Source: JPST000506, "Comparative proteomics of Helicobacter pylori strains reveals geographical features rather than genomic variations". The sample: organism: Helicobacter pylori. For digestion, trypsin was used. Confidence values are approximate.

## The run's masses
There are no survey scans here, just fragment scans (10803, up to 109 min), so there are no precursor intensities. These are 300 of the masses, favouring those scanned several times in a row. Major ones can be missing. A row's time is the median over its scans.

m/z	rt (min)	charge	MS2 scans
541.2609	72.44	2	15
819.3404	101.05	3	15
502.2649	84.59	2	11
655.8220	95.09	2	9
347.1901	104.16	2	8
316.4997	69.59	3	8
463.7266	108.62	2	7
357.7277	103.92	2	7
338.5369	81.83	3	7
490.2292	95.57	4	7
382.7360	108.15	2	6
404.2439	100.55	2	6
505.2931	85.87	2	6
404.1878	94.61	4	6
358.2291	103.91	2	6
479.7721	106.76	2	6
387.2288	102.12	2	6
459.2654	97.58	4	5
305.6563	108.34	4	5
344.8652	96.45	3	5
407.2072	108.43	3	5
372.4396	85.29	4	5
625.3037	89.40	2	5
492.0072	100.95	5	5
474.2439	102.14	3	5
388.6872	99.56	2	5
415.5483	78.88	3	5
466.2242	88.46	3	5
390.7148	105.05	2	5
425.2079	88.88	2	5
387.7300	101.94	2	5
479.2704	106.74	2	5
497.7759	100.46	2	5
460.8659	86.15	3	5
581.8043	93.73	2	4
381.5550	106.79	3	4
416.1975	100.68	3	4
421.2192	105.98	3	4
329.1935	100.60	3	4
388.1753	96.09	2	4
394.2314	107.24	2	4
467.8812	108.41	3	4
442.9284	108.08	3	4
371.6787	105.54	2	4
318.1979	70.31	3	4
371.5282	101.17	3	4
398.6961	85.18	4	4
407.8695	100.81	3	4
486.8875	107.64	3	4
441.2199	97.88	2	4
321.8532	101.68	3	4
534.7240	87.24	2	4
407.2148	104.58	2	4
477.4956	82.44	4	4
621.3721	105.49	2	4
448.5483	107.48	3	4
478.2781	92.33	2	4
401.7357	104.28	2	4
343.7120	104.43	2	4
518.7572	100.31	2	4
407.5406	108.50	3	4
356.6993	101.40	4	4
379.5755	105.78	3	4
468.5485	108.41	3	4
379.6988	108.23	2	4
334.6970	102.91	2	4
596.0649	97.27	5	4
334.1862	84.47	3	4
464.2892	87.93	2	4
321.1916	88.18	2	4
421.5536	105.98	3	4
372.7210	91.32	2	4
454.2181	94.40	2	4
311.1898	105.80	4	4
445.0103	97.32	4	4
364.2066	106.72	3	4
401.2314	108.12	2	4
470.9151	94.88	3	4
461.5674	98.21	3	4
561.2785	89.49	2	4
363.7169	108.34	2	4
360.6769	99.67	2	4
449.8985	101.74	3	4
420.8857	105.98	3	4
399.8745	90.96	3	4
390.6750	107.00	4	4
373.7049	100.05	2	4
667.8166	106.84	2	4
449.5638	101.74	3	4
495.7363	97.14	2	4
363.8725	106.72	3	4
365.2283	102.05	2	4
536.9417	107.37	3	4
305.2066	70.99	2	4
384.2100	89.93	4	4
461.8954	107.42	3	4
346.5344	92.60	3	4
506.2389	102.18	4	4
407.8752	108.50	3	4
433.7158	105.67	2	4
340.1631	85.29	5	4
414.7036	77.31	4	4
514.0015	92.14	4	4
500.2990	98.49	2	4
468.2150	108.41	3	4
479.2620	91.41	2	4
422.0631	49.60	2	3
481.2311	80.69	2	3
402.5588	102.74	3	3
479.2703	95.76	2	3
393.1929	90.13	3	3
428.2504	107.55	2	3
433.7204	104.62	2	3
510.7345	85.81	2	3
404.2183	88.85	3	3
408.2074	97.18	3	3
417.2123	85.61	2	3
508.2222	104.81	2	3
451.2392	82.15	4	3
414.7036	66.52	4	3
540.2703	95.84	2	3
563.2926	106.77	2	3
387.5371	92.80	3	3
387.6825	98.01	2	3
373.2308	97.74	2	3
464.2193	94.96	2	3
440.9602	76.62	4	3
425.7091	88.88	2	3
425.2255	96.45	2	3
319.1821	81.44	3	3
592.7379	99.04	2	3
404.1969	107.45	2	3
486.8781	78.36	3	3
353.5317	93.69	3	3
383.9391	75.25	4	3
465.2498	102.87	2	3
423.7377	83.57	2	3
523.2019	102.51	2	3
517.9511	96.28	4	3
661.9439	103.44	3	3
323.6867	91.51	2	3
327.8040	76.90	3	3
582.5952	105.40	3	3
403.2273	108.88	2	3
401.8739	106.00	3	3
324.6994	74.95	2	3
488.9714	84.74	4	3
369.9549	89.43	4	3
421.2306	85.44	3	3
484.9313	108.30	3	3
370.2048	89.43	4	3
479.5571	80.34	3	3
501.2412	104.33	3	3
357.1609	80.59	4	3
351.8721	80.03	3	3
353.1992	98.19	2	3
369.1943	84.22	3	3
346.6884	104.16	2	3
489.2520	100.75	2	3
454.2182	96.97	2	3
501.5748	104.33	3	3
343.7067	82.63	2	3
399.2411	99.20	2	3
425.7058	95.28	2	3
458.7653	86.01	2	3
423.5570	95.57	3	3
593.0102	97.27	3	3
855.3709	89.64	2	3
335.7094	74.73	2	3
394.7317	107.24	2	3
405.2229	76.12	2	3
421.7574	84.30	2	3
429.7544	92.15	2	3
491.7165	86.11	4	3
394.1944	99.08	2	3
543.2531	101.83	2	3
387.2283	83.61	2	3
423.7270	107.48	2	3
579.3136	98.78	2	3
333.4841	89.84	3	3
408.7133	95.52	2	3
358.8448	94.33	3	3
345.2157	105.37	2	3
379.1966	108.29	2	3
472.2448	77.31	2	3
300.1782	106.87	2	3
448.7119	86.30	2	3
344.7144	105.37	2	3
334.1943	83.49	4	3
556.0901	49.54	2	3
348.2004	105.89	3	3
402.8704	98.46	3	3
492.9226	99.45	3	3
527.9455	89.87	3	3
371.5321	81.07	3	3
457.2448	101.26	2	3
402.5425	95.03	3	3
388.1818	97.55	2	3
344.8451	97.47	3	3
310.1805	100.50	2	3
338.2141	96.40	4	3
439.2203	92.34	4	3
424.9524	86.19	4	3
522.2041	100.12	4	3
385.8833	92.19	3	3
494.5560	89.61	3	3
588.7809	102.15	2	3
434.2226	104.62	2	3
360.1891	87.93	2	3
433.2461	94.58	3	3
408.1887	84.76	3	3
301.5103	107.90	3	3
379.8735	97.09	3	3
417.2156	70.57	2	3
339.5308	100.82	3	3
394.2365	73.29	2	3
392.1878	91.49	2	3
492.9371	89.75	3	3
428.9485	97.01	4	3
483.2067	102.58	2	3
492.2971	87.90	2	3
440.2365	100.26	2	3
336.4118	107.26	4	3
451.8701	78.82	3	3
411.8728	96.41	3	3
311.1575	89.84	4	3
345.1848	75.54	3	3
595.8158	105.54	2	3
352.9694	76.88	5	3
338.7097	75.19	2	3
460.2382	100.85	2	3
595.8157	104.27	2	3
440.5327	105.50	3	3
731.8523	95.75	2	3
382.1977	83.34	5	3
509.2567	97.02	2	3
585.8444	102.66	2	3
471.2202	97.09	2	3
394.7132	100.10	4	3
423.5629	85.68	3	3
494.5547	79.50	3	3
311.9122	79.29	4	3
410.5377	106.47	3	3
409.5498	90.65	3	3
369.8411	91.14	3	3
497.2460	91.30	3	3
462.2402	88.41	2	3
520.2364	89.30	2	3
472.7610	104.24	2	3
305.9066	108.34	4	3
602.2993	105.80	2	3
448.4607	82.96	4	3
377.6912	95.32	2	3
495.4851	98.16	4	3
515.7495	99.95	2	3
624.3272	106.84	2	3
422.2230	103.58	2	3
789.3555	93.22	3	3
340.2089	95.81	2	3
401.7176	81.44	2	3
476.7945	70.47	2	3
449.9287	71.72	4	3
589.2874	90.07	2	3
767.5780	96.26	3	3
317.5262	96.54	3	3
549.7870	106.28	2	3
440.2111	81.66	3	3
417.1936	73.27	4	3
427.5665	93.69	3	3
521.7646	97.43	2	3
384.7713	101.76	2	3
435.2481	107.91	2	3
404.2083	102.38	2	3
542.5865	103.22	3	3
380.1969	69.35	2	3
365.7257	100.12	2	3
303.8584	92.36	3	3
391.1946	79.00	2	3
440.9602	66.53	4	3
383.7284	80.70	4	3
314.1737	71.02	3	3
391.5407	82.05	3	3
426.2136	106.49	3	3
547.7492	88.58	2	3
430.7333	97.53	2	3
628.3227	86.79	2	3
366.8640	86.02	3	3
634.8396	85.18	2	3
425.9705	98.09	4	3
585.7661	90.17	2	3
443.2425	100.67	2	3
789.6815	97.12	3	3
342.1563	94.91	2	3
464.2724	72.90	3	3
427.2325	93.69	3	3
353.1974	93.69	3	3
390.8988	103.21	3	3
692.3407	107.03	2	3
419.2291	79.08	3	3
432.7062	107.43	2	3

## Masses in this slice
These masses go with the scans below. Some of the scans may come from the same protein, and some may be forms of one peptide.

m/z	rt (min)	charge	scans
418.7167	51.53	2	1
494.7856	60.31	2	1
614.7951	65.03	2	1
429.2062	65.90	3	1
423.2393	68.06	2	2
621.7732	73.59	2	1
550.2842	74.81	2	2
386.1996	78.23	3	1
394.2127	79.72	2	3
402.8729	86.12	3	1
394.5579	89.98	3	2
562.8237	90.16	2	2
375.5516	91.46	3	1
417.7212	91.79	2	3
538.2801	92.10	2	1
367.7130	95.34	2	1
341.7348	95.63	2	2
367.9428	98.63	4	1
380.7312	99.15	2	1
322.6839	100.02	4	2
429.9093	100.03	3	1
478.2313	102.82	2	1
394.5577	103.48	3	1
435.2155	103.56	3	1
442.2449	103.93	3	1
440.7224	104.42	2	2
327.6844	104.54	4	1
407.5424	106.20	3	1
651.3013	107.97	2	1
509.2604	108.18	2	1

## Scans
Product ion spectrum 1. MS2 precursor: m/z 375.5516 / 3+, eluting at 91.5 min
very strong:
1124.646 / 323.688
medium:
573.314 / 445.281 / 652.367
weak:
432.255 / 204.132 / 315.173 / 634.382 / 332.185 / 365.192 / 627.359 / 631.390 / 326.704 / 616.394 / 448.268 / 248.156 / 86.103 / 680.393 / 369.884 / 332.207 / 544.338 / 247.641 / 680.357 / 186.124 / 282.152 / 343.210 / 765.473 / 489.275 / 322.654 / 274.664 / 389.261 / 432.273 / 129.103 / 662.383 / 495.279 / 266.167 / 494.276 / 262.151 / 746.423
Peptide: HKIDSVIQGK
Estimated probability: 0.90
From: a variant or close relative of Small ribosomal subunit protein bS1 (rpsA, P56008)
Marked peaks: 204.13 is y2, 445.28 is y4, 544.34 is y5, 631.39 is y6, 746.42 is y7, 266.17 is b2, 494.28 is b4, 247.64 is b4²⁺, 129.10 is y1-H2O, 186.12 is y2-H2O, 315.17 is y3-NH3, 365.19 is y7-NH3²⁺, 248.16 is b2-H2O, 282.15 is b5-H2O²⁺, 369.88 is precursor-NH3³⁺, 1124.65 is precursor

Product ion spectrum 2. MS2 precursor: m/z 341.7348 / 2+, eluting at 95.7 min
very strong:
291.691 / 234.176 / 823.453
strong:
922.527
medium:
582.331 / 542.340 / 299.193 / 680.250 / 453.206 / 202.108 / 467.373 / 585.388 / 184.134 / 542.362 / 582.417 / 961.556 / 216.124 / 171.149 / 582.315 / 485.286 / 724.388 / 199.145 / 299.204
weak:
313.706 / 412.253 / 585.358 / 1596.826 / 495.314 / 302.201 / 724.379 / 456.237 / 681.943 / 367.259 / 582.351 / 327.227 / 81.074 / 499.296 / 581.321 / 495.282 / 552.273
Peptide: unassigned

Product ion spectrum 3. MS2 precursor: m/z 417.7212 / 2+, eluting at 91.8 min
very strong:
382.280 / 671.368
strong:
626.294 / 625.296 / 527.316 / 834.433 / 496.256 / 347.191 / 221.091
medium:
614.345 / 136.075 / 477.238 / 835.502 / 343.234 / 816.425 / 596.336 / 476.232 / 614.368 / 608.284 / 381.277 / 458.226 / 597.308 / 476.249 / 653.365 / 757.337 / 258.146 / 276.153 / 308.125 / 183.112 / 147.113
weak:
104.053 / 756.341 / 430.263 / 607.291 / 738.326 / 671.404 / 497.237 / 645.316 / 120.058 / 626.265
Peptide: YGSPSPVK
Estimated probability: 0.99
From: Isocitrate dehydrogenase [NADP] (icd, P56063)
Marked peaks: 147.11 is y1, 343.23 is y3, 430.26 is y4, 527.32 is y5, 614.35 is y6, 671.37 is y7, 221.09 is b2, 308.13 is b3, 596.34 is y6-H2O, 653.37 is y7-H2O, 834.43 is precursor, 136.08 is imm. Y

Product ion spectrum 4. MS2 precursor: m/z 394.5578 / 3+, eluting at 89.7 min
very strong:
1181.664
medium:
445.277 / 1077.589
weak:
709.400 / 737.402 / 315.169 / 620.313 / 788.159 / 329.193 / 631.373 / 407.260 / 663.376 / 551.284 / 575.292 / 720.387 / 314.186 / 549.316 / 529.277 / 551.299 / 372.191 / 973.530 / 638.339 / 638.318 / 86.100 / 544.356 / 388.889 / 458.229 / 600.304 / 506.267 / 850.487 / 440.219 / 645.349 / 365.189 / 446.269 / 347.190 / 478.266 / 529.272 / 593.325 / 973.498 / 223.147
Peptide: [Carbamidomethyl]-HKIDSVIQGK
Estimated probability: 0.25
Alternatives: H[Carbamidomethyl]KIDSVIQGK (0.10)
From: a variant or close relative of Small ribosomal subunit protein bS1 (rpsA, P56008), if the peptide is right
Marked peaks (first sequence): 445.28 is y4, 223.15 is y4²⁺, 544.36 is y5, 631.37 is y6, 551.30 is b4, 638.32 is b5, 737.40 is b6, 850.49 is b7, 314.19 is y3-H2O, 315.17 is y3-NH3, 365.19 is y7-NH3²⁺, 620.31 is b5-H2O, 709.40 is a6, 388.89 is precursor-NH3³⁺, 1181.66 is precursor, 86.10 is imm. L/I

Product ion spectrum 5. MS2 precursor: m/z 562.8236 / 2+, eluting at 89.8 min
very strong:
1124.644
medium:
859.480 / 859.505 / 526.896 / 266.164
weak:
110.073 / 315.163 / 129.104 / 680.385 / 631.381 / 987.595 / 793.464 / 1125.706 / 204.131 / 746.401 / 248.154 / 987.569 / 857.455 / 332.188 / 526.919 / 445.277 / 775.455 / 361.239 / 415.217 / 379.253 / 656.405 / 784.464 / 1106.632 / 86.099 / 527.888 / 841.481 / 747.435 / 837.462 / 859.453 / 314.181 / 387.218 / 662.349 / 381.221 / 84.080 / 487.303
The same neutral mass as scan 1, in a different charge state, but 2 min earlier. Shared peaks include that scan's b2, y2, y4 and y6.
Peptide: HKIDSVIQGK
Estimated probability: 0.99
From: a variant or close relative of Small ribosomal subunit protein bS1 (rpsA, P56008)
Marked peaks: 204.13 is y2, 332.19 is y3, 445.28 is y4, 631.38 is y6, 746.40 is y7, 859.48 is y8, 987.60 is y9, 266.16 is b2, 379.25 is b3, 680.39 is b6, 793.46 is b7, 129.10 is y1-H2O, 315.16 is y3-NH3, 841.48 is y8-H2O, 248.15 is b2-H2O, 361.24 is b3-H2O, 662.35 is b6-H2O, 775.46 is b7-H2O, 1124.64 is precursor, 84.08 is imm. K-NH3, 86.10 is imm. L/I, 110.07 is imm. H

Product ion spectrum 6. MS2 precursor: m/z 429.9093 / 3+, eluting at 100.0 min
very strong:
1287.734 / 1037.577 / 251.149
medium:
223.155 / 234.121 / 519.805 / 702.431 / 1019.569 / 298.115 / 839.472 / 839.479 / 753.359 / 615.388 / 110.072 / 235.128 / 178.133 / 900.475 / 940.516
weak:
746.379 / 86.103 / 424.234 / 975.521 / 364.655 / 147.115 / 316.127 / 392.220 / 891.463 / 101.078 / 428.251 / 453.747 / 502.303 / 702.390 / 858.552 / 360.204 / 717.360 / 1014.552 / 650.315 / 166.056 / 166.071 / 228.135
Peptide: LHPTHSINIQK
Estimated probability: 0.50
Alternatives: LHPTHSLNIQK (0.50)
From: Methyltransferase domain-containing protein (RGC63_05720, A0AAW9KDB5)
Marked peaks (first sequence): 147.12 is y1, 502.30 is y4, 615.39 is y5, 839.47 is y7, 940.52 is y8, 1037.58 is y9, 392.22 is y10³⁺, 251.15 is b2, 900.48 is b8, 1019.57 is y9-H2O, 223.16 is a2, 424.23 is precursor-NH3³⁺, 228.14 is int. IN, 428.25 is int. SINI, 110.07 is imm. H

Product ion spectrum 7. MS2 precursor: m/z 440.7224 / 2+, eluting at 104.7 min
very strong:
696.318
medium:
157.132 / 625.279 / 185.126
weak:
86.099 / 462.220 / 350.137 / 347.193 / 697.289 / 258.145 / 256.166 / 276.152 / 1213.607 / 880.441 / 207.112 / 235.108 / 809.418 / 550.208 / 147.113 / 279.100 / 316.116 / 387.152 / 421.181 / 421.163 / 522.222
Peptide: AIAYDAEK
Estimated probability: 0.99
From: Small ribosomal subunit protein bS1 (rpsA, P56008)
Marked peaks: 147.11 is y1, 276.15 is y2, 347.19 is y3, 462.22 is y4, 625.28 is y5, 696.32 is y6, 809.42 is y7, 185.13 is b2, 256.17 is b3, 258.15 is y2-H2O, 157.13 is a2, 880.44 is precursor, 207.11 is int. AY-CO, 235.11 is int. AY, 279.10 is int. YD, 316.12 is int. DAE, 350.14 is int. AYD, 86.10 is imm. L/I

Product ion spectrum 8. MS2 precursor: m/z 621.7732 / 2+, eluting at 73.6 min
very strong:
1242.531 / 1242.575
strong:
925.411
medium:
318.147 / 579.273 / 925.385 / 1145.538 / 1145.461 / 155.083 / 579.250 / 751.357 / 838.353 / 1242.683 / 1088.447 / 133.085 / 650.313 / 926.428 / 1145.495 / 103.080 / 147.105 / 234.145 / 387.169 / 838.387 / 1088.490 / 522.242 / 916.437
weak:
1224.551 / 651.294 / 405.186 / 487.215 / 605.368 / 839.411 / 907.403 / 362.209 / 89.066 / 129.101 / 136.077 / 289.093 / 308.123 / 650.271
Peptide: PGYSSTAGC[Carbamidomethyl]QSK
Estimated probability: 0.99
From: Citrate synthase (gltA, P56062)
Marked peaks: 234.15 is y2, 362.21 is y3, 522.24 is y4, 579.25 is y5, 751.36 is y7, 838.39 is y8, 925.41 is y9, 1088.45 is y10, 1145.50 is y11, 155.08 is b2, 318.15 is b3, 405.19 is b4, 907.40 is y9-H2O, 387.17 is b4-H2O, 136.08 is imm. Y

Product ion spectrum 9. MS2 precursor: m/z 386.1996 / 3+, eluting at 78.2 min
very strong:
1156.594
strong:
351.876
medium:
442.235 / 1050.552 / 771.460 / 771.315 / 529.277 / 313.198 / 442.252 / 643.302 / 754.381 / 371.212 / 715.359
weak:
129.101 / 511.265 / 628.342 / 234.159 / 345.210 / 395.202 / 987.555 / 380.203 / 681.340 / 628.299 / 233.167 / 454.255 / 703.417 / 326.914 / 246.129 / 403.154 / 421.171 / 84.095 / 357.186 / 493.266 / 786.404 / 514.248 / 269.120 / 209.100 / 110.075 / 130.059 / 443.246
Peptide: [Carbamidomethyl]-RVESWAHSK
Estimated probability: 0.65
From: Fumarate reductase iron-sulfur subunit (frdB, O06914), if the peptide is right
Marked peaks: 371.21 is y3, 313.20 is b2, 442.24 is b3, 529.28 is b4, 715.36 is b5, 786.40 is b6, 511.27 is b4-H2O, 380.20 is precursor-H2O³⁺, 1156.59 is precursor, 110.08 is imm. H

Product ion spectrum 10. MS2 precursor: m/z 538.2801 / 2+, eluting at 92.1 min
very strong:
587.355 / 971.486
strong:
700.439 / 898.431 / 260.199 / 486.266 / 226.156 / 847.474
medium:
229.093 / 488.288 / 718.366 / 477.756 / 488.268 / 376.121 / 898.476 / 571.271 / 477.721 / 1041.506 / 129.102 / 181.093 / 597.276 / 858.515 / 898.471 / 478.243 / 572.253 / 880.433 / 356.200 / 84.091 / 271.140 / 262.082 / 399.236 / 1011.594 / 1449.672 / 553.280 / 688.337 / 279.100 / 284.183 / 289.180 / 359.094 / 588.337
Peptide: NNM[Oxidation]IVAQAAK
Estimated probability: 0.90
From: Hemolysin (F7218_05725, A0A1Q2RUL0)
Marked peaks: 488.29 is y5, 587.36 is y6, 700.44 is y7, 847.47 is y8, 229.09 is b2, 376.12 is b3, 129.10 is y1-H2O, 399.24 is y4-H2O, 271.14 is int. AQA

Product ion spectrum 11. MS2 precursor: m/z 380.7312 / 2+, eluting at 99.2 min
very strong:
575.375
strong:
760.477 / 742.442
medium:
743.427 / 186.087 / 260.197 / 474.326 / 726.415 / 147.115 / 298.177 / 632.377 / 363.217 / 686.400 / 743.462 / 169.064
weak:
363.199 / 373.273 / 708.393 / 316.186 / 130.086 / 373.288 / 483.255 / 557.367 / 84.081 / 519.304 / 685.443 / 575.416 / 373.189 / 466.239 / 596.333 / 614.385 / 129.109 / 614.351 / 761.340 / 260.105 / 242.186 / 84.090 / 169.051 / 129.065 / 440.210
Peptide: GQTTLIK
Estimated probability: 0.85
From: Dihydroorotase family protein (F7218_00815, A0A7K1NYZ5)
Marked peaks: 147.12 is y1, 260.20 is y2, 373.29 is y3, 474.33 is y4, 575.38 is y5, 186.09 is b2, 614.35 is b6, 130.09 is y1-NH3, 242.19 is y2-H2O, 557.37 is y5-H2O, 686.40 is y6-NH3, 169.06 is b2-NH3, 483.26 is b5-H2O, 596.33 is b6-H2O, 298.18 is int. TTL-H2O, 316.19 is int. TTL, 84.08 is imm. K-NH3

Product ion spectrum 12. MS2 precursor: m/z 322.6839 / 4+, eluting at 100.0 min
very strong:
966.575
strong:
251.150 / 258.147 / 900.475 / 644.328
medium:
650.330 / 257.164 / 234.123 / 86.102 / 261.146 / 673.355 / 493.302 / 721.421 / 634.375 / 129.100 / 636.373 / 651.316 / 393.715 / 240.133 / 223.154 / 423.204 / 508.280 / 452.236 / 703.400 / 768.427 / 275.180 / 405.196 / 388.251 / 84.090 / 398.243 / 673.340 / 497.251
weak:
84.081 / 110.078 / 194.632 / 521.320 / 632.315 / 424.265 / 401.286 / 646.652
Peptide: LHPTHSINIQK
Estimated probability: 0.45
Alternatives: LHPTHSLNIQK (0.45)
From: Methyltransferase domain-containing protein (RGC63_05720, A0AAW9KDB5)
Marked peaks (first sequence): 388.25 is y3, 194.63 is y3²⁺, 251.15 is b2, 673.34 is b6, 393.72 is b7²⁺, 900.48 is b8, 129.10 is y1-H2O, 258.15 is y2-NH3, 768.43 is b7-H2O, 223.15 is a2, 84.08 is imm. K-NH3

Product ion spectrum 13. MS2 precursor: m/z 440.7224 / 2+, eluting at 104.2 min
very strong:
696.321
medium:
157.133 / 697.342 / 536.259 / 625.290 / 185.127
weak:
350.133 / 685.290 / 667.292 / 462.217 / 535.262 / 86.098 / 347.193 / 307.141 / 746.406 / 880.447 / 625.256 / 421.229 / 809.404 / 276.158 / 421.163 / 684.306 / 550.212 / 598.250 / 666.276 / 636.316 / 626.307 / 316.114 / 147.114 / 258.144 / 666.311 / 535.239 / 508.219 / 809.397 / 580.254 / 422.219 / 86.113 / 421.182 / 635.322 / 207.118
Same precursor as scan 7. The peaks in common include that scan's b2, y1, y2, y3, y4, y5, y6 and y7.
Peptide: AIAYDAEK
Estimated probability: 0.99
From: Small ribosomal subunit protein bS1 (rpsA, P56008)
Marked peaks: 147.11 is y1, 276.16 is y2, 347.19 is y3, 462.22 is y4, 625.29 is y5, 696.32 is y6, 809.40 is y7, 185.13 is b2, 258.14 is y2-H2O, 157.13 is a2, 880.45 is precursor, 316.11 is int. DAE, 350.13 is int. AYD, 86.10 is imm. L/I

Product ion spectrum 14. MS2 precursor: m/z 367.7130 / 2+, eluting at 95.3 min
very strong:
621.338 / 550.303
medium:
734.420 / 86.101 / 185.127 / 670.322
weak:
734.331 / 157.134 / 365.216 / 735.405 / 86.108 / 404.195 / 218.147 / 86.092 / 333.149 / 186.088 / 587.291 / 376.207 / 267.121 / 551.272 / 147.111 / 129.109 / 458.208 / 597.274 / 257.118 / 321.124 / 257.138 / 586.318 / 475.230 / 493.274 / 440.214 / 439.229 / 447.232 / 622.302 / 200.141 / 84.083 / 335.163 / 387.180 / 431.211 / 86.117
Peptide: IAGQFAK
Estimated probability: 0.99
From: Phospho-2-dehydro-3-deoxyheptonate aldolase (B0X64_10105, A0A2A6VM34)
Marked peaks: 147.11 is y1, 218.15 is y2, 365.22 is y3, 493.27 is y4, 550.30 is y5, 621.34 is y6, 185.13 is b2, 157.13 is a2, 734.42 is precursor

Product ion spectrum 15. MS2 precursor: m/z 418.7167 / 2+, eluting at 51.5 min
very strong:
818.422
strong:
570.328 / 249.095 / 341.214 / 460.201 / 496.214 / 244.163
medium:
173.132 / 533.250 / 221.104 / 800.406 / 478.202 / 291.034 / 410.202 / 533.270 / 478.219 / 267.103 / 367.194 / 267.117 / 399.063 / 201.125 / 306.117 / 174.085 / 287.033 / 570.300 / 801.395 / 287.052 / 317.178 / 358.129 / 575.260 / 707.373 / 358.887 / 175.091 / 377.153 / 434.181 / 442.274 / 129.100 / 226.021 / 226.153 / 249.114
Peptide: EHGATPPK
Estimated probability: 0.99
From: Hydantoinase/oxoprolinase family protein (F7218_07400, A0A7K1P234)
Marked peaks: 244.16 is y2, 341.21 is y3, 442.27 is y4, 570.33 is y6, 707.37 is y7, 267.10 is b2, 496.21 is b5, 129.10 is y1-H2O, 226.15 is y2-H2O, 249.10 is b2-H2O, 306.12 is b3-H2O, 377.15 is b4-H2O, 478.20 is b5-H2O, 575.26 is b6-H2O, 410.20 is precursor-NH3²⁺, 367.19 is int. ATPP

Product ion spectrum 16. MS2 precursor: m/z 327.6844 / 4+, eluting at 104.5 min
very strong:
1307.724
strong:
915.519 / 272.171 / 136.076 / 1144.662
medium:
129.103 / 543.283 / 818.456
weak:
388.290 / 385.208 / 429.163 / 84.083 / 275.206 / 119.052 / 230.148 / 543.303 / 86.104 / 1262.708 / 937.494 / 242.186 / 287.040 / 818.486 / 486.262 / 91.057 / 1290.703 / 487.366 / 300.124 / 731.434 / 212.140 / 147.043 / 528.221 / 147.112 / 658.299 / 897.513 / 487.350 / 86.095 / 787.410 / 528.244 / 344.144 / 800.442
Peptide: YTKPSDEVLKK
Estimated probability: 0.99
From: Peptide methionine sulfoxide reductase MsrA/MsrB (msrAB, O25011)
Marked peaks: 147.11 is y1, 275.21 is y2, 388.29 is y3, 487.37 is y4, 731.43 is y6, 818.46 is y7, 915.52 is y8, 1144.66 is y10, 129.10 is y1-H2O, 800.44 is y7-H2O, 897.51 is y8-H2O, 1307.72 is precursor, 344.14 is int. DEV, 429.16 is int. PSDE, 86.10 is imm. L/I, 136.08 is imm. Y

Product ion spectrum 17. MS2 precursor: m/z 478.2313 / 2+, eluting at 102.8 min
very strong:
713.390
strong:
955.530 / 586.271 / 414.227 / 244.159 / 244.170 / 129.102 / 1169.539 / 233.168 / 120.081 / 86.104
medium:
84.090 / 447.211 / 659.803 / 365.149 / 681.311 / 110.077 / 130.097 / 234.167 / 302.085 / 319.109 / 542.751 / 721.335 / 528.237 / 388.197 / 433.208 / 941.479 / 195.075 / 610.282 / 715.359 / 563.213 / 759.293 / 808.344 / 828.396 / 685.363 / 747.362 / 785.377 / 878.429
Peptide: none found

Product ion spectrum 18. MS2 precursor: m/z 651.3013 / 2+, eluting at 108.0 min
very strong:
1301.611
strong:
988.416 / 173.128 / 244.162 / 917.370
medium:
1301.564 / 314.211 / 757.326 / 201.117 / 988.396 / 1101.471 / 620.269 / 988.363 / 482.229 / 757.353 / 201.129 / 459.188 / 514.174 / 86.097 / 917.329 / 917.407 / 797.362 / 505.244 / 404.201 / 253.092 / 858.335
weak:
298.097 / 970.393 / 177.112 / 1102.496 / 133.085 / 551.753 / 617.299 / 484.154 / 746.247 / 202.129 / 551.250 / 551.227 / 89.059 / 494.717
Peptide: SLIAC[Carbamidomethyl]HDTC[Carbamidomethyl]PK
Estimated probability: 0.99
From: Fumarate reductase iron-sulfur subunit (frdB, O06914)
Marked peaks: 244.16 is y2, 404.20 is y3, 505.24 is y4, 620.27 is y5, 757.33 is y6, 917.37 is y7, 459.19 is y7²⁺, 988.40 is y8, 1101.47 is y9, 551.25 is y9²⁺, 314.21 is b3, 797.36 is b7, 970.39 is y8-H2O, 173.13 is a2, 253.09 is int. HD, 298.10 is int. C[Carbamidomethyl]H, 514.17 is int. C[Carbamidomethyl]HDT, 86.10 is imm. L/I, 551.75 is y9²⁺ 13C

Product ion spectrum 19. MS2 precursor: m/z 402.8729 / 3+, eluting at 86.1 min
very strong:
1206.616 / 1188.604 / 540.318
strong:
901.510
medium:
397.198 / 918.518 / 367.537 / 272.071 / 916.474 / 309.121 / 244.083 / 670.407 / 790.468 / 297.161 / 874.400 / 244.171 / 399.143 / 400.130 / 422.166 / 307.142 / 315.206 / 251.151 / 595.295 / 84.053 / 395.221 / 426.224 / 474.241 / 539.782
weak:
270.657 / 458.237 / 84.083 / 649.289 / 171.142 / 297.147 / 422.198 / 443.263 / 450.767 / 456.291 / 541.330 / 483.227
Peptide: QC[Carbamidomethyl]QLHPQAPK
Estimated probability: 0.99
From: Cytosine-specific methyltransferase (BIZ48_03590, A0A1Q9J9J9)
Marked peaks: 244.17 is y2, 315.21 is y3, 443.26 is y4, 540.32 is y5, 270.66 is y5²⁺, 790.47 is y7, 918.52 is y8, 539.78 is y9²⁺, 901.51 is y8-NH3, 272.07 is b2-NH3, 399.14 is b3-H2O, 400.13 is b3-NH3, 649.29 is b5-H2O, 874.40 is b7-H2O, 397.20 is precursor-NH3³⁺, 1206.62 is precursor, 297.16 is int. PQA, 84.08 is imm. K-NH3

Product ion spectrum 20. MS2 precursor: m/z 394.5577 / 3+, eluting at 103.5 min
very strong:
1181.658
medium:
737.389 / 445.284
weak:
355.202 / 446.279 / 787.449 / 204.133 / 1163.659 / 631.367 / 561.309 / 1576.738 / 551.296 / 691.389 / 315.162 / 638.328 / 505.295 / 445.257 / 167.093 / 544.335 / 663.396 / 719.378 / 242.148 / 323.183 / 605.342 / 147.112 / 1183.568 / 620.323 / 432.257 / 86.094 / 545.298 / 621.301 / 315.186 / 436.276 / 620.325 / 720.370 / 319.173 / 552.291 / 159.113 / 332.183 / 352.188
Compared with scan 1, the neutral mass is about 57.02 Da heavier. Shared peaks include that scan's y2, y4 and y5. Moved by the same mass: that scan's b2 to 323.18, b4 to 551.30.
Peptide: [Carbamidomethyl]-HKIDSVIQGK
Estimated probability: 0.55
Alternatives: H[Carbamidomethyl]KIDSVIQGK (0.10); HK[Carbamidomethyl]IDSVIQGK (0.05)
From: a variant or close relative of Small ribosomal subunit protein bS1 (rpsA, P56008), if the peptide is right
Marked peaks (first sequence): 147.11 is y1, 204.13 is y2, 445.28 is y4, 544.34 is y5, 631.37 is y6, 323.18 is b2, 551.30 is b4, 638.33 is b5, 737.39 is b6, 315.16 is y3-NH3, 620.32 is b5-H2O, 621.30 is b5-NH3, 719.38 is b6-H2O, 720.37 is b6-NH3, 167.09 is a1, 1181.66 is precursor, 86.09 is imm. L/I

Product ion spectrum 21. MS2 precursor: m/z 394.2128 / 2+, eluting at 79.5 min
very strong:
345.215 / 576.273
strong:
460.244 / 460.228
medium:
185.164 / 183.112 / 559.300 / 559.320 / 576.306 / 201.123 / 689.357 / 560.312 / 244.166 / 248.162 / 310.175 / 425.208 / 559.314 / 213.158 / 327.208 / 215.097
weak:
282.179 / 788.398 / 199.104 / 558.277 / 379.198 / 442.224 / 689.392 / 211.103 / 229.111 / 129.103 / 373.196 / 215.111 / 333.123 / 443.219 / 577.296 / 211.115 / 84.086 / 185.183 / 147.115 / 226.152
Peptide: EVVDPTK
Estimated probability: 0.99
From: Alpha-2-HS-glycoprotein (AHSG, P12763, Bos taurus), a common contaminant
Marked peaks: 147.12 is y1, 248.16 is y2, 345.22 is y3, 460.24 is y4, 559.31 is y5, 443.22 is b4, 129.10 is y1-H2O, 327.21 is y3-H2O, 310.18 is b3-H2O, 425.21 is b4-H2O, 201.12 is a2

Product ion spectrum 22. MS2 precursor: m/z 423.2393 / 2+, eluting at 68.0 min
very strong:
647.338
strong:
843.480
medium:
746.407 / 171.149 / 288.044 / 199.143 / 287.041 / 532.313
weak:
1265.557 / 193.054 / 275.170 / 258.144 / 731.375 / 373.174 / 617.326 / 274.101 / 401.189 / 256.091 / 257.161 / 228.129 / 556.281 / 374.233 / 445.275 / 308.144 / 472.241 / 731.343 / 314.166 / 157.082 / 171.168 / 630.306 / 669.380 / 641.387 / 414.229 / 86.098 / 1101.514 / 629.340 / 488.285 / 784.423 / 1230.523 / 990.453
Peptide: VVDSAVQK
Estimated probability: 0.99
From: Isocitrate dehydrogenase [NADP] (icd, P56063)
Marked peaks: 275.17 is y2, 374.23 is y3, 445.28 is y4, 532.31 is y5, 647.34 is y6, 746.41 is y7, 199.14 is b2, 314.17 is b3, 472.24 is b5, 257.16 is y2-H2O, 258.14 is y2-NH3, 630.31 is y6-NH3, 171.15 is a2, 414.23 is precursor-H2O²⁺, 256.09 is int. DSA-H2O, 274.10 is int. DSA

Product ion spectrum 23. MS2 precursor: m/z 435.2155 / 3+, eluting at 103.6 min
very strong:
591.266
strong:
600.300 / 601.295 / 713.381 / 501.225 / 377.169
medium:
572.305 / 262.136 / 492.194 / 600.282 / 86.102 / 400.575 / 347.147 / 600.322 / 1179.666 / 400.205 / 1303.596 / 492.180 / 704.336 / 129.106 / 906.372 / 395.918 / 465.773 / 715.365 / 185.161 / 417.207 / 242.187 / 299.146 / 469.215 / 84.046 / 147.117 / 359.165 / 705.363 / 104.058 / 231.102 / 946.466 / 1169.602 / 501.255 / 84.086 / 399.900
Peptide: [Carbamidomethyl]-KADEVIVDDDK
Estimated probability: 0.30
Alternatives: KADE[Carbamidomethyl]VIVDDDK (0.15); KAD[Carbamidomethyl]EVIVDDDK (0.15); K[Carbamidomethyl]ADEVIVDDDK (0.10)
From: Peptide methionine sulfoxide reductase MsrA/MsrB (msrAB, O25011), if the peptide is right
Marked peaks (first sequence): 262.14 is y2, 377.17 is y3, 492.19 is y4, 591.27 is y5, 704.34 is y6, 501.23 is b4, 600.30 is b5, 713.38 is b6, 572.31 is a5, 84.05 is imm. E-H2O

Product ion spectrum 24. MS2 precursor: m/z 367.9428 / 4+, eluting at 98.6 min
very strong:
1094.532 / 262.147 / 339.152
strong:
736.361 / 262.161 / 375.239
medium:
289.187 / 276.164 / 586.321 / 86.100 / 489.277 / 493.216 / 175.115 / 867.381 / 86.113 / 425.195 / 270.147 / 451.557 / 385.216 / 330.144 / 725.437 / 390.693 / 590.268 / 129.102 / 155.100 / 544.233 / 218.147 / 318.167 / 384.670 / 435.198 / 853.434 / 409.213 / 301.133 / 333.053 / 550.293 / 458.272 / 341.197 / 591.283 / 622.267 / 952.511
Peptide: [Carbamidomethyl]-VDKENHSINISR
Estimated probability: 0.40
Alternatives: VDKENH[Carbamidomethyl]SINISR (0.15); VDK[Carbamidomethyl]ENHSINISR (0.05)
From: Small ribosomal subunit protein bS1 (rpsA, P56008), if the peptide is right
Marked peaks (first sequence): 175.12 is y1, 262.15 is y2, 375.24 is y3, 489.28 is y4, 390.69 is b6²⁺, 867.38 is b7, 1094.53 is b9, 425.20 is b7-H2O²⁺, 129.10 is a1

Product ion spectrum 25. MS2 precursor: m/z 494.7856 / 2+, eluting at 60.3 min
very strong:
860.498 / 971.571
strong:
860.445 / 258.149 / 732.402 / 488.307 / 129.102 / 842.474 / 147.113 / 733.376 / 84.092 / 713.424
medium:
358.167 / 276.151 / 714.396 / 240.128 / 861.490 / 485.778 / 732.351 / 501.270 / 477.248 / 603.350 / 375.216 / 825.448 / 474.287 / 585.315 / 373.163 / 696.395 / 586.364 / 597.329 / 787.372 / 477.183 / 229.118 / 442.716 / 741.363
Peptide: DLK[Carbamidomethyl]SVLEK
Estimated probability: 0.40
From: Methyltransferase domain-containing protein (RGC63_05720, A0AAW9KDB5), if the peptide is right
Marked peaks: 147.11 is y1, 276.15 is y2, 488.31 is y4, 229.12 is b2, 501.27 is b4, 713.42 is b6, 842.47 is b7, 129.10 is y1-H2O, 258.15 is y2-H2O, 696.40 is b6-NH3, 825.45 is b7-NH3, 485.78 is precursor-H2O²⁺

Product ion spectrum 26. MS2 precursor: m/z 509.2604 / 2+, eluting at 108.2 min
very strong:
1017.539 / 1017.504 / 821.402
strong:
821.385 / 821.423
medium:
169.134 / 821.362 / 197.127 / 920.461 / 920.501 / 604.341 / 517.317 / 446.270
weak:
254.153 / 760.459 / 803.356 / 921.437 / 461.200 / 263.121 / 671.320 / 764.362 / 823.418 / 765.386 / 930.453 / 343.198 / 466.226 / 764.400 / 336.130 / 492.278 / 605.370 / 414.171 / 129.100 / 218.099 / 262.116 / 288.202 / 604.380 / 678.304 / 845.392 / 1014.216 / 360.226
Peptide: PVGC[Carbamidomethyl]SASALR
Estimated probability: 0.99
From: Hydroxyethylthiazole kinase (thiM, A0A438XZQ0)
Marked peaks: 288.20 is y2, 446.27 is y4, 517.32 is y5, 604.34 is y6, 764.36 is y7, 821.40 is y8, 920.46 is y9, 197.13 is b2, 254.15 is b3, 169.13 is a2, 343.20 is int. ASAL

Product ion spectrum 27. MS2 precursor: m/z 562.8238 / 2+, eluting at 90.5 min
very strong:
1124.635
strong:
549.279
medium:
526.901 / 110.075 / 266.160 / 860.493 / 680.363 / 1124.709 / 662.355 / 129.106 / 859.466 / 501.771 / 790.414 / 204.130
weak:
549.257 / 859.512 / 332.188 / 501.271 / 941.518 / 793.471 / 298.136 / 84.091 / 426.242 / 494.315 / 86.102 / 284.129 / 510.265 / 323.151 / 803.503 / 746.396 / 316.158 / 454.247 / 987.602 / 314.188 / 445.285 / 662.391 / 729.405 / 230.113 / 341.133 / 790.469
Same neutral mass as scan 1, at another charge. Shared peaks include that scan's b2, y2 and y4.
Peptide: HKIDSVIQGK
Estimated probability: 0.99
From: a variant or close relative of Small ribosomal subunit protein bS1 (rpsA, P56008)
Marked peaks: 204.13 is y2, 332.19 is y3, 445.29 is y4, 746.40 is y7, 859.47 is y8, 987.60 is y9, 266.16 is b2, 680.36 is b6, 793.47 is b7, 662.36 is b6-H2O, 1124.64 is precursor

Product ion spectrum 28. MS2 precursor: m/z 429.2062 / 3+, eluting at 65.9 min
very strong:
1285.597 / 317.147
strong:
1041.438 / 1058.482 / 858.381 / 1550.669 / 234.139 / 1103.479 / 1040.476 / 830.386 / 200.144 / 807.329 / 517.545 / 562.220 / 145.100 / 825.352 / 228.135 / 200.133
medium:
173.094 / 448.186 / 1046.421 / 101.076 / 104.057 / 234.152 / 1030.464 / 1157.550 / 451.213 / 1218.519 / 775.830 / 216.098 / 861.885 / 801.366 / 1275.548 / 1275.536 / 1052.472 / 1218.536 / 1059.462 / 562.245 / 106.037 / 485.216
Peptide: no peptide assigned

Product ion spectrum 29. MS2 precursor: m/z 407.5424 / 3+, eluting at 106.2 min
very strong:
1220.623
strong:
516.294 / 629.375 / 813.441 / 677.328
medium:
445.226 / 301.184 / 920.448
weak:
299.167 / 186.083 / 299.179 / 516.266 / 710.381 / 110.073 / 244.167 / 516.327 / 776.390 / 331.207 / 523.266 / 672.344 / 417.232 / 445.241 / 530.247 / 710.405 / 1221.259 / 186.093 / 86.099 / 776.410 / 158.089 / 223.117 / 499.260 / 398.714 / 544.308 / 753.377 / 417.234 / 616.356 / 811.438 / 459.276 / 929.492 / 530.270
Peptide: HLGHVFNDGPK
Estimated probability: 0.95
From: Peptide methionine sulfoxide reductase MsrA/MsrB (msrAB, O25011)
Marked peaks: 244.17 is y2, 301.18 is y3, 530.25 is y5, 677.33 is y6, 776.39 is y7, 445.23 is b4, 223.12 is b4²⁺, 544.31 is b5, 920.45 is b8, 417.23 is a4, 86.10 is imm. L/I, 110.07 is imm. H

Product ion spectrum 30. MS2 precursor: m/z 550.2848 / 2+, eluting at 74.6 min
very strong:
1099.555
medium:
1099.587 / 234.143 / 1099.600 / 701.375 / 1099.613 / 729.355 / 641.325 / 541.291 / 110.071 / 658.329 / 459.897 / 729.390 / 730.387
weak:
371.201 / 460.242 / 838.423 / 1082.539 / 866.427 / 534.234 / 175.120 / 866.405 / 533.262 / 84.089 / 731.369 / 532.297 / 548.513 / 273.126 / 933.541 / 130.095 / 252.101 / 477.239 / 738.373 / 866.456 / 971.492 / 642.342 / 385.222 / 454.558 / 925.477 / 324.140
Peptide: RVESWAHSK
Estimated probability: 0.95
From: Fumarate reductase iron-sulfur subunit (frdB, O06914)
Marked peaks: 234.14 is y2, 371.20 is y3, 385.22 is b3, 658.33 is b5, 729.36 is b6, 866.43 is b7, 477.24 is b8²⁺, 701.38 is a6, 1099.56 is precursor, 110.07 is imm. H

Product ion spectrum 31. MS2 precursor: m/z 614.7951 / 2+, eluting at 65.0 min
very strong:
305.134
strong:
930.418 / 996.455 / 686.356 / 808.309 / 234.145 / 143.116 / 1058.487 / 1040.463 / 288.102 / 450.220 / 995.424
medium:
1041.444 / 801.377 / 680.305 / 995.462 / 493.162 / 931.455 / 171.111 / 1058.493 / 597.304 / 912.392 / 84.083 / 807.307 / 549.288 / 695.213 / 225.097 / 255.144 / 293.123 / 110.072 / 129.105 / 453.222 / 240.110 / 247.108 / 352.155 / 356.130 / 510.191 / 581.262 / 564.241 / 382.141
Peptide: AVQEDHVTDSK
Estimated probability: 0.99
From: a variant or close relative of Hemolysin (F7218_05725, A0A1Q2RUL0)
Marked peaks: 234.15 is y2, 450.22 is y4, 549.29 is y5, 686.36 is y6, 801.38 is y7, 930.42 is y8, 1058.49 is y9, 171.11 is b2, 680.31 is b6, 995.46 is b9, 912.39 is y8-H2O, 1040.46 is y9-H2O, 1041.44 is y9-NH3, 143.12 is a2, 110.07 is imm. H

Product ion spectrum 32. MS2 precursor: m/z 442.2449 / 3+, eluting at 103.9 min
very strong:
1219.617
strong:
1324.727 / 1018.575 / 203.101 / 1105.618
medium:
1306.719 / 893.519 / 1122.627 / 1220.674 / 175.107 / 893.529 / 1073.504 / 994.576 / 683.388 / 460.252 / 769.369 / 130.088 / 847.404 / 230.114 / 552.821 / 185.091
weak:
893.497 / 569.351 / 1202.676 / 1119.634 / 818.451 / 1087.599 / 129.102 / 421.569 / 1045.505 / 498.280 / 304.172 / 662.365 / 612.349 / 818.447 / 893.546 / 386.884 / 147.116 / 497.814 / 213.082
Peptide: TTQTPINHTLAK
Estimated probability: 0.99
From: Flagellar hook-length control protein (BIZ48_06530, A0A1Q9JC78)
Marked peaks: 147.12 is y1, 569.35 is y5, 683.39 is y6, 893.52 is y8, 994.58 is y9, 1122.63 is y10, 612.35 is y11²⁺, 203.10 is b2, 129.10 is y1-H2O, 130.09 is y1-NH3, 1105.62 is y10-NH3, 552.82 is y10-H2O²⁺, 185.09 is b2-H2O, 175.11 is a2, 1324.73 is precursor

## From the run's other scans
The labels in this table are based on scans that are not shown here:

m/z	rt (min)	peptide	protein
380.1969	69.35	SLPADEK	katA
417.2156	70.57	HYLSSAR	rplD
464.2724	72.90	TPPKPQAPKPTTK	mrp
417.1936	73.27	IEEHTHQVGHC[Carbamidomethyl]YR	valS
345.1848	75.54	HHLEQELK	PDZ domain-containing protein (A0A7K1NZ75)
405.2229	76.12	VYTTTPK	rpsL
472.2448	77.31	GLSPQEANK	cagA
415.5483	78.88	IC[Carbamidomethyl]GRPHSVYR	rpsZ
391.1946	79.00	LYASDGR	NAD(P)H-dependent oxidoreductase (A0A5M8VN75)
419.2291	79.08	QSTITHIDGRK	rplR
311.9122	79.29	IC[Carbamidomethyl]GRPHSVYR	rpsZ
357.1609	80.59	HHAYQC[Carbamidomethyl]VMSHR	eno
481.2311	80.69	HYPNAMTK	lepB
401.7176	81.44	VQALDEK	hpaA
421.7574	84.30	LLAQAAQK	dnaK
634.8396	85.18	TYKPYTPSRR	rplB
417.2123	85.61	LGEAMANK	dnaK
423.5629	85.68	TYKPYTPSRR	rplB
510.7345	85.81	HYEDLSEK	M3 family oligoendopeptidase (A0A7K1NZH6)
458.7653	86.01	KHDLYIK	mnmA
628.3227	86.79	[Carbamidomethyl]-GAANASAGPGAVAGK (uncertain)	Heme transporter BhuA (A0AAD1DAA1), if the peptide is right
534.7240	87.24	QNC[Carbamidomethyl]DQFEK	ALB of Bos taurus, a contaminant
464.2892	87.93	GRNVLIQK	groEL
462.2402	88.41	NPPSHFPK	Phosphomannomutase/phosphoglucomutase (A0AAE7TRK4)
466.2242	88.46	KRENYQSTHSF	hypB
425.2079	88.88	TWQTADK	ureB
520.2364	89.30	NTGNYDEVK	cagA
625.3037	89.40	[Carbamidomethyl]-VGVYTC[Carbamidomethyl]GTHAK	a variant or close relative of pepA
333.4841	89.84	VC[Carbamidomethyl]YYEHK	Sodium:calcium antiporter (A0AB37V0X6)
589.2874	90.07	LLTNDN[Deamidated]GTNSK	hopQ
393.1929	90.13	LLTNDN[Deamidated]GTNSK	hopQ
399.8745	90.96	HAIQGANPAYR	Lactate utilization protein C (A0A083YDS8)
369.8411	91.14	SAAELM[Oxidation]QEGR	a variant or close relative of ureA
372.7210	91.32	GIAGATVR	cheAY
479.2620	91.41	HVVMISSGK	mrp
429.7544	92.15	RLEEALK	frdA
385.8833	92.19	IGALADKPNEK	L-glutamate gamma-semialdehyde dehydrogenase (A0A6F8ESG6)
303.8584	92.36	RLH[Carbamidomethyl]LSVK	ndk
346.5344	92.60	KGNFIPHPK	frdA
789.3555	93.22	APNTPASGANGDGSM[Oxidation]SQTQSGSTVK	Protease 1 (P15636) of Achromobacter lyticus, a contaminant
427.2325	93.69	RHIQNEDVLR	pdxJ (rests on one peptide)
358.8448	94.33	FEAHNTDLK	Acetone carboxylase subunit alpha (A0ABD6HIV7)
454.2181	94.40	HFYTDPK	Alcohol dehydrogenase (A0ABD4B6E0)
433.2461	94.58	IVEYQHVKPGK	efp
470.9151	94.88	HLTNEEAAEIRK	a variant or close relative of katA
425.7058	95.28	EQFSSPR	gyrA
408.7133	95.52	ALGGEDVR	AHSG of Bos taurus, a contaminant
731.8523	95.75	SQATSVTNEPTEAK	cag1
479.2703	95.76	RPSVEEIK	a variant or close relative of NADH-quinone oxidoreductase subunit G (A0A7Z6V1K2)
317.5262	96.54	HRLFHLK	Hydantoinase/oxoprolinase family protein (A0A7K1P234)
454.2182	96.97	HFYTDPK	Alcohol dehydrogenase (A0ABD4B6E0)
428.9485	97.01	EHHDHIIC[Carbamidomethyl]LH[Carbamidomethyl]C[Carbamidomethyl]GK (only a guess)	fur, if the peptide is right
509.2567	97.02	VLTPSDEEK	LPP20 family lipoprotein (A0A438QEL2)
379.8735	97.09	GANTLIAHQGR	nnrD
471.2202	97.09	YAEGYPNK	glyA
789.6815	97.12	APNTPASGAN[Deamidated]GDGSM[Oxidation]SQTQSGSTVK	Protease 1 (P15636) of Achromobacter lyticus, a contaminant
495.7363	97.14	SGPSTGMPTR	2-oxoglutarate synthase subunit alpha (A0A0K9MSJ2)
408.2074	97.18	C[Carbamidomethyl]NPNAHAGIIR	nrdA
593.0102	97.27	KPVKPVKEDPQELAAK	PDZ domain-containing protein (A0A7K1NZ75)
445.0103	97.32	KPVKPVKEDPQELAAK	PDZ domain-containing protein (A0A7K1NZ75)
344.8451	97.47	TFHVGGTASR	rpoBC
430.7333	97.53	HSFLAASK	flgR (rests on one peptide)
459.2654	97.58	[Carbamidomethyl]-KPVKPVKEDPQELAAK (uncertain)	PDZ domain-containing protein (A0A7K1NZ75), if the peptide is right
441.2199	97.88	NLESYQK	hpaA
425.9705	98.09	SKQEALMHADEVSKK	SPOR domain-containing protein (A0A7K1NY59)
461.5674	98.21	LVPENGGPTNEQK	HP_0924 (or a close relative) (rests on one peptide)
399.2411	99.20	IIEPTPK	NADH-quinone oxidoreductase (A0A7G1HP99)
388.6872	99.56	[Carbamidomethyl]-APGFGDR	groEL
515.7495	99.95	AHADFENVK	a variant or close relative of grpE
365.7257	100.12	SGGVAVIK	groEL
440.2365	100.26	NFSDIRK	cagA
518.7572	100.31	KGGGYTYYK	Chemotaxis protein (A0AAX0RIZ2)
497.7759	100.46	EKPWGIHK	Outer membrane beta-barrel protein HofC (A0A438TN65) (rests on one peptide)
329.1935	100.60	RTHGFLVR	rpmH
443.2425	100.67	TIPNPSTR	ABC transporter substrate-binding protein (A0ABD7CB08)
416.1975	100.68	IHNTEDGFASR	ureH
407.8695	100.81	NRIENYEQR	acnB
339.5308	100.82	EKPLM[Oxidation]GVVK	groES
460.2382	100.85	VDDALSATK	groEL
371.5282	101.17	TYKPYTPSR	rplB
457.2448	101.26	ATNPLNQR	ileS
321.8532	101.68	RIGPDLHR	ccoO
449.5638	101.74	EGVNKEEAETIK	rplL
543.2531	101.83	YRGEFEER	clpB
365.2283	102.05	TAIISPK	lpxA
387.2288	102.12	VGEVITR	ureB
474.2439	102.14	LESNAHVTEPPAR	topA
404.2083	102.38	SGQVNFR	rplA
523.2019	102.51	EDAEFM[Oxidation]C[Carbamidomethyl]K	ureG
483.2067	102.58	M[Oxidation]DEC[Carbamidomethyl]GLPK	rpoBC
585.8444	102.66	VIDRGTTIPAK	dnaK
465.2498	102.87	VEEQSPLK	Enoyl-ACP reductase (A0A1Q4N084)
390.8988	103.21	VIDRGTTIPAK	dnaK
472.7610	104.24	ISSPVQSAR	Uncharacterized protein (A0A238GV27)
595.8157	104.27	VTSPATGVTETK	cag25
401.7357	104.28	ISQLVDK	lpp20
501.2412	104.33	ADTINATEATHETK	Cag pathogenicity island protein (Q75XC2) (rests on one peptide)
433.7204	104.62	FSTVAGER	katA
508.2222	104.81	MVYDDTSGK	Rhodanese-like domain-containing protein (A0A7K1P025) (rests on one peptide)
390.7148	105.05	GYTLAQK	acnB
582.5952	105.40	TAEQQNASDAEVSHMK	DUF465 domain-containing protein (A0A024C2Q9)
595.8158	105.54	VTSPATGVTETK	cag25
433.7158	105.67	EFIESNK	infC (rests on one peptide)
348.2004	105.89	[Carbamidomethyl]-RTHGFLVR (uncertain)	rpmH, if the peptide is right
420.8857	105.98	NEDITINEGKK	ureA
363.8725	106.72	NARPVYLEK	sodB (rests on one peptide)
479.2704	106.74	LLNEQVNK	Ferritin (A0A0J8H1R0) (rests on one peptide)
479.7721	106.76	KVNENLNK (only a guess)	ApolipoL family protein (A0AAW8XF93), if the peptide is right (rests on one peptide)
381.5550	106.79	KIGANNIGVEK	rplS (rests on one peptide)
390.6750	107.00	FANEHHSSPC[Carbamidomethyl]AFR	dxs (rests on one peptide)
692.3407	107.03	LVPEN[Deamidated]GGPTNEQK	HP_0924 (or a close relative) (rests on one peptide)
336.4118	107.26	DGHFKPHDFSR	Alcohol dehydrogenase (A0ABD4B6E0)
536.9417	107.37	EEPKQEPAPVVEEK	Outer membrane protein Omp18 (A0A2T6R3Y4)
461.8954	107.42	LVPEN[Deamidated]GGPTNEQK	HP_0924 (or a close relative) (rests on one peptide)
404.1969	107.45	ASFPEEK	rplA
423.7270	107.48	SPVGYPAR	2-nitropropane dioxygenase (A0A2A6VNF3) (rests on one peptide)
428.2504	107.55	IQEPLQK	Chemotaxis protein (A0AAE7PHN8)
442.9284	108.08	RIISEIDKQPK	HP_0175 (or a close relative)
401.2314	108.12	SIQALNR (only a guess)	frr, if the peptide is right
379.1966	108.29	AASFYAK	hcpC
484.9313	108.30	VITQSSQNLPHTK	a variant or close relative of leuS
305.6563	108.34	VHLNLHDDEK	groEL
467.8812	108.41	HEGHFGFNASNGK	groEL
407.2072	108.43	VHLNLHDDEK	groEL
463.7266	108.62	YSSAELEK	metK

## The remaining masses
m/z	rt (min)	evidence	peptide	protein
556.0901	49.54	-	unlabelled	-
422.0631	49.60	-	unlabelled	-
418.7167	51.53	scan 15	EHGATPPK	Hydantoinase/oxoprolinase family protein (A0A7K1P234)
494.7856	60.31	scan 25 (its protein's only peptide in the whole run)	DLK[Carbamidomethyl]SVLEK (only a guess)	Methyltransferase domain-containing protein (A0AAW9KDB5), if the peptide is right (rests on one peptide)
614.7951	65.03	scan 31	AVQEDHVTDSK	a variant or close relative of Hemolysin (A0A1Q2RUL0)
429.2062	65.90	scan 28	unlabelled	-
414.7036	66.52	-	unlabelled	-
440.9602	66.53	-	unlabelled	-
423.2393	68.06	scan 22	VVDSAVQK	icd
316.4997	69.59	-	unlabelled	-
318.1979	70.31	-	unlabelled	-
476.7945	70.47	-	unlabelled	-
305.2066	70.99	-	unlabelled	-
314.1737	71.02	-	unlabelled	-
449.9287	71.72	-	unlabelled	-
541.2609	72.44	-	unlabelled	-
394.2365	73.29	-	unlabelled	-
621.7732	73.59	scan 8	PGYSSTAGC[Carbamidomethyl]QSK	gltA
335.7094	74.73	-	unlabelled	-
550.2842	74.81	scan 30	RVESWAHSK	frdB
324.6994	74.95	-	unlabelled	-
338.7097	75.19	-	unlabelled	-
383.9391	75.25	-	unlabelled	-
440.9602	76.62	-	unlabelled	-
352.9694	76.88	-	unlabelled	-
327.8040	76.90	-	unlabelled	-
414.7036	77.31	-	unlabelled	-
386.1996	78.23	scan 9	[Carbamidomethyl]-RVESWAHSK (uncertain)	frdB, if the peptide is right
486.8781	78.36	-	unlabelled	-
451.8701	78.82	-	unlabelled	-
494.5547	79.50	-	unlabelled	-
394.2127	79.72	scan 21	EVVDPTK	AHSG of Bos taurus, a contaminant
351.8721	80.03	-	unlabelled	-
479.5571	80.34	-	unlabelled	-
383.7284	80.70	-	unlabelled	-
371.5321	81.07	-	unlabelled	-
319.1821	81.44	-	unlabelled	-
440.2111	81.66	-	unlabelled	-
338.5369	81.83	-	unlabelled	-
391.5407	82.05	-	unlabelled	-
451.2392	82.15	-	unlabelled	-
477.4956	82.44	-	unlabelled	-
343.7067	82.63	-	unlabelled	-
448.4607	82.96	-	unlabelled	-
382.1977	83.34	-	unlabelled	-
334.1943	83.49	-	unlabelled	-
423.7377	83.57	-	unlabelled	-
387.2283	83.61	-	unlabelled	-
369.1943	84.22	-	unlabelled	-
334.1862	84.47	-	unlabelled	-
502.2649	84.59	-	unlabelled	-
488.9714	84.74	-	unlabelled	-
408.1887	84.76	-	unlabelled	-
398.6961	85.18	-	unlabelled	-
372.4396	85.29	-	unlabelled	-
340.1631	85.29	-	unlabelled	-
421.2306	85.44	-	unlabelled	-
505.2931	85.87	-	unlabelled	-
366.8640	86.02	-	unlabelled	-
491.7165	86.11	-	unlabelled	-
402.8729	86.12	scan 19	QC[Carbamidomethyl]QLHPQAPK	Cytosine-specific methyltransferase (A0A1Q9J9J9)
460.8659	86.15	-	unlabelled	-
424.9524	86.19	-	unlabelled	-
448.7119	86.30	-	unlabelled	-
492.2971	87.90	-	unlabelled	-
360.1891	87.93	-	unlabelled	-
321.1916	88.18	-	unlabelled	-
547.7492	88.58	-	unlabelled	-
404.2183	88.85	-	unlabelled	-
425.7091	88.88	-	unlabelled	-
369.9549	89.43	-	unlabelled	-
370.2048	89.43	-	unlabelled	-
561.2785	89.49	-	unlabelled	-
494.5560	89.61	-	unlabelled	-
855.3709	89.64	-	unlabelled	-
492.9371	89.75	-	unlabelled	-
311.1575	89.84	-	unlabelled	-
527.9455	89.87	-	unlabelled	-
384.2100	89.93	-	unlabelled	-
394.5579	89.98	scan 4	[Carbamidomethyl]-HKIDSVIQGK (only a guess)	a variant or close relative of rpsA, if the peptide is right
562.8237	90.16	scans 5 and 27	HKIDSVIQGK	a variant or close relative of rpsA
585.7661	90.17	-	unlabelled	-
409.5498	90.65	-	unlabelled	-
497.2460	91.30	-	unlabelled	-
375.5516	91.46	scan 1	HKIDSVIQGK	a variant or close relative of rpsA
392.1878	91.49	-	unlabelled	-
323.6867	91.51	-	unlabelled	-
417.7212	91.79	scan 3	YGSPSPVK	icd
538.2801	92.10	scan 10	NNM[Oxidation]IVAQAAK	Hemolysin (A0A1Q2RUL0)
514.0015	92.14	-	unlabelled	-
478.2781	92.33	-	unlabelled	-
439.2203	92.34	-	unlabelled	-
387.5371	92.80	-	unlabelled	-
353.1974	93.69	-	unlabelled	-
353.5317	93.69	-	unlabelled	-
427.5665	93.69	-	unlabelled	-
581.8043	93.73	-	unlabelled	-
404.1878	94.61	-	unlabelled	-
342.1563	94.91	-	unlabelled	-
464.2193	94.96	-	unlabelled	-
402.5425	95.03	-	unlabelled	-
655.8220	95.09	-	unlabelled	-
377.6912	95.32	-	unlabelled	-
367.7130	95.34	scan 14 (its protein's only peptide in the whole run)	IAGQFAK	Phospho-2-dehydro-3-deoxyheptonate aldolase (A0A2A6VM34) (rests on one peptide)
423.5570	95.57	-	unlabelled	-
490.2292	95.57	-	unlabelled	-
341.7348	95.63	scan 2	unlabelled	-
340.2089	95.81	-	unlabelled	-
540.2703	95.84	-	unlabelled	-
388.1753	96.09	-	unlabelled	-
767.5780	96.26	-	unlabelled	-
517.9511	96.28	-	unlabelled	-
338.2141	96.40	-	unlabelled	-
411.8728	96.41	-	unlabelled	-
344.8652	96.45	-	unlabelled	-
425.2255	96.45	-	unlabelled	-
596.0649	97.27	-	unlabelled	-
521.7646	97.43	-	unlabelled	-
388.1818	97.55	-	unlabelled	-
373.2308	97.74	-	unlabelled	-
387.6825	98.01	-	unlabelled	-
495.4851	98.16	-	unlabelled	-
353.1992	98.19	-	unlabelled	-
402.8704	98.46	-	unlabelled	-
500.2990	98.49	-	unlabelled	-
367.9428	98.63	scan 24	[Carbamidomethyl]-VDKENHSINISR (only a guess)	rpsA, if the peptide is right
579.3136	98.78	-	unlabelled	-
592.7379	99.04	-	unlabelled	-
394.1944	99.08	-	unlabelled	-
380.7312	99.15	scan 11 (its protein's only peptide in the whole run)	GQTTLIK	Dihydroorotase family protein (A0A7K1NYZ5) (rests on one peptide)
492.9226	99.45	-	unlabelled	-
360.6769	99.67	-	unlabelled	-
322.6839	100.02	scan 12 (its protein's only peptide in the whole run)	LHPTHSINIQK (I or L uncertain)	Methyltransferase domain-containing protein (A0AAW9KDB5) (rests on one peptide)
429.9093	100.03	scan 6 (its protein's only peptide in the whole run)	LHPTHSINIQK (I or L uncertain)	Methyltransferase domain-containing protein (A0AAW9KDB5) (rests on one peptide)
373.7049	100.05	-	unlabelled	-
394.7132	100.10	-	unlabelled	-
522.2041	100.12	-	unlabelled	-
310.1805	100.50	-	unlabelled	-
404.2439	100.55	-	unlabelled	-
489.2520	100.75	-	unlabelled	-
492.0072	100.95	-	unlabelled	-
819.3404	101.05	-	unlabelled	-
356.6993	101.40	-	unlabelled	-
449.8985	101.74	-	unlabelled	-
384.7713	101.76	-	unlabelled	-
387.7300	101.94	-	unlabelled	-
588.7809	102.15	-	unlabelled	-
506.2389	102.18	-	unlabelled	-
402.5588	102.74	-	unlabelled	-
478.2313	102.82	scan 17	unlabelled	-
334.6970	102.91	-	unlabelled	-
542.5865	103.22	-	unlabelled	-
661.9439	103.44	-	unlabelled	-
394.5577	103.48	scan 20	[Carbamidomethyl]-HKIDSVIQGK (uncertain)	a variant or close relative of rpsA, if the peptide is right
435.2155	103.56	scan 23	[Carbamidomethyl]-KADEVIVDDDK (only a guess)	msrAB, if the peptide is right
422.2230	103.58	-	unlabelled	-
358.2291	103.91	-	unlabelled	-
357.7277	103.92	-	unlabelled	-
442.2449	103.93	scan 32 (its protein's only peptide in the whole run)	TTQTPINHTLAK	Flagellar hook-length control protein (A0A1Q9JC78) (rests on one peptide)
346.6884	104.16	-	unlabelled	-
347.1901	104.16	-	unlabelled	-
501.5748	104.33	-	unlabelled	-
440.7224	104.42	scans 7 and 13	AIAYDAEK	rpsA
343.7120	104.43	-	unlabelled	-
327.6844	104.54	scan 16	YTKPSDEVLKK	msrAB
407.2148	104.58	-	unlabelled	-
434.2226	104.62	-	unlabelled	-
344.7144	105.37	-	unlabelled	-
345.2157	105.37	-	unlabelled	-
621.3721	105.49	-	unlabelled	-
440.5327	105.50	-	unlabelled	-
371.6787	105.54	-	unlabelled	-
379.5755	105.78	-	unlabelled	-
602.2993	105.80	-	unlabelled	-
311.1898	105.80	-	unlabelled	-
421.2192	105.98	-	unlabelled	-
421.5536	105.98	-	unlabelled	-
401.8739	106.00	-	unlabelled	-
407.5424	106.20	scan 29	HLGHVFNDGPK	msrAB
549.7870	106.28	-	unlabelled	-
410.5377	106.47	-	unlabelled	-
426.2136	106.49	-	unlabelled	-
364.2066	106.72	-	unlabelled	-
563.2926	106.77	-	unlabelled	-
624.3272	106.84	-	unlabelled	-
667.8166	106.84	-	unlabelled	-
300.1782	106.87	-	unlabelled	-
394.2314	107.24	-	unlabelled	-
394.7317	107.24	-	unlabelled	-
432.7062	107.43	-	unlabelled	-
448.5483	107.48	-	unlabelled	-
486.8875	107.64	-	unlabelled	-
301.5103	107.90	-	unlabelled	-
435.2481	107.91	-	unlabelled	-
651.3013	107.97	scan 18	SLIAC[Carbamidomethyl]HDTC[Carbamidomethyl]PK	frdB
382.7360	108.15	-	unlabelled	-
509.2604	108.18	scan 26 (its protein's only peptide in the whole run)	PVGC[Carbamidomethyl]SASALR	thiM (rests on one peptide)
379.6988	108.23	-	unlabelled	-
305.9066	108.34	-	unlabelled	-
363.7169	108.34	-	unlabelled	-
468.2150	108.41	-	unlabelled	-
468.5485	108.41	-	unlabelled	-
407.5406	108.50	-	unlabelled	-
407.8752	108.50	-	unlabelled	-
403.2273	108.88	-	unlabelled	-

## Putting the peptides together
- Scans 1, 5, 7, 13 and 27: 2 peptides of Small ribosomal subunit protein bS1 (rpsA, P56008) or of its close relatives. Scans 4, 20 and 24 may belong here too.
- Scans 3 and 22: 2 peptides of Isocitrate dehydrogenase [NADP] (icd, P56063). These scans cover residues 51-58 and 144-151 of its 425 residues.
- Scans 10 and 31: 2 peptides of Hemolysin (F7218_05725, A0A1Q2RUL0) or of its close relatives.
- Scans 16 and 29: 2 peptides of Peptide methionine sulfoxide reductase MsrA/MsrB (msrAB, O25011). These scans cover residues 201-211 and 300-310 of its 359 residues. Scan 23 may belong here too.
- Scans 18 and 30: 2 peptides of Fumarate reductase iron-sulfur subunit (frdB, O06914). These scans cover residues 120-128 and 213-223 of its 245 residues. Scan 9 may belong here too.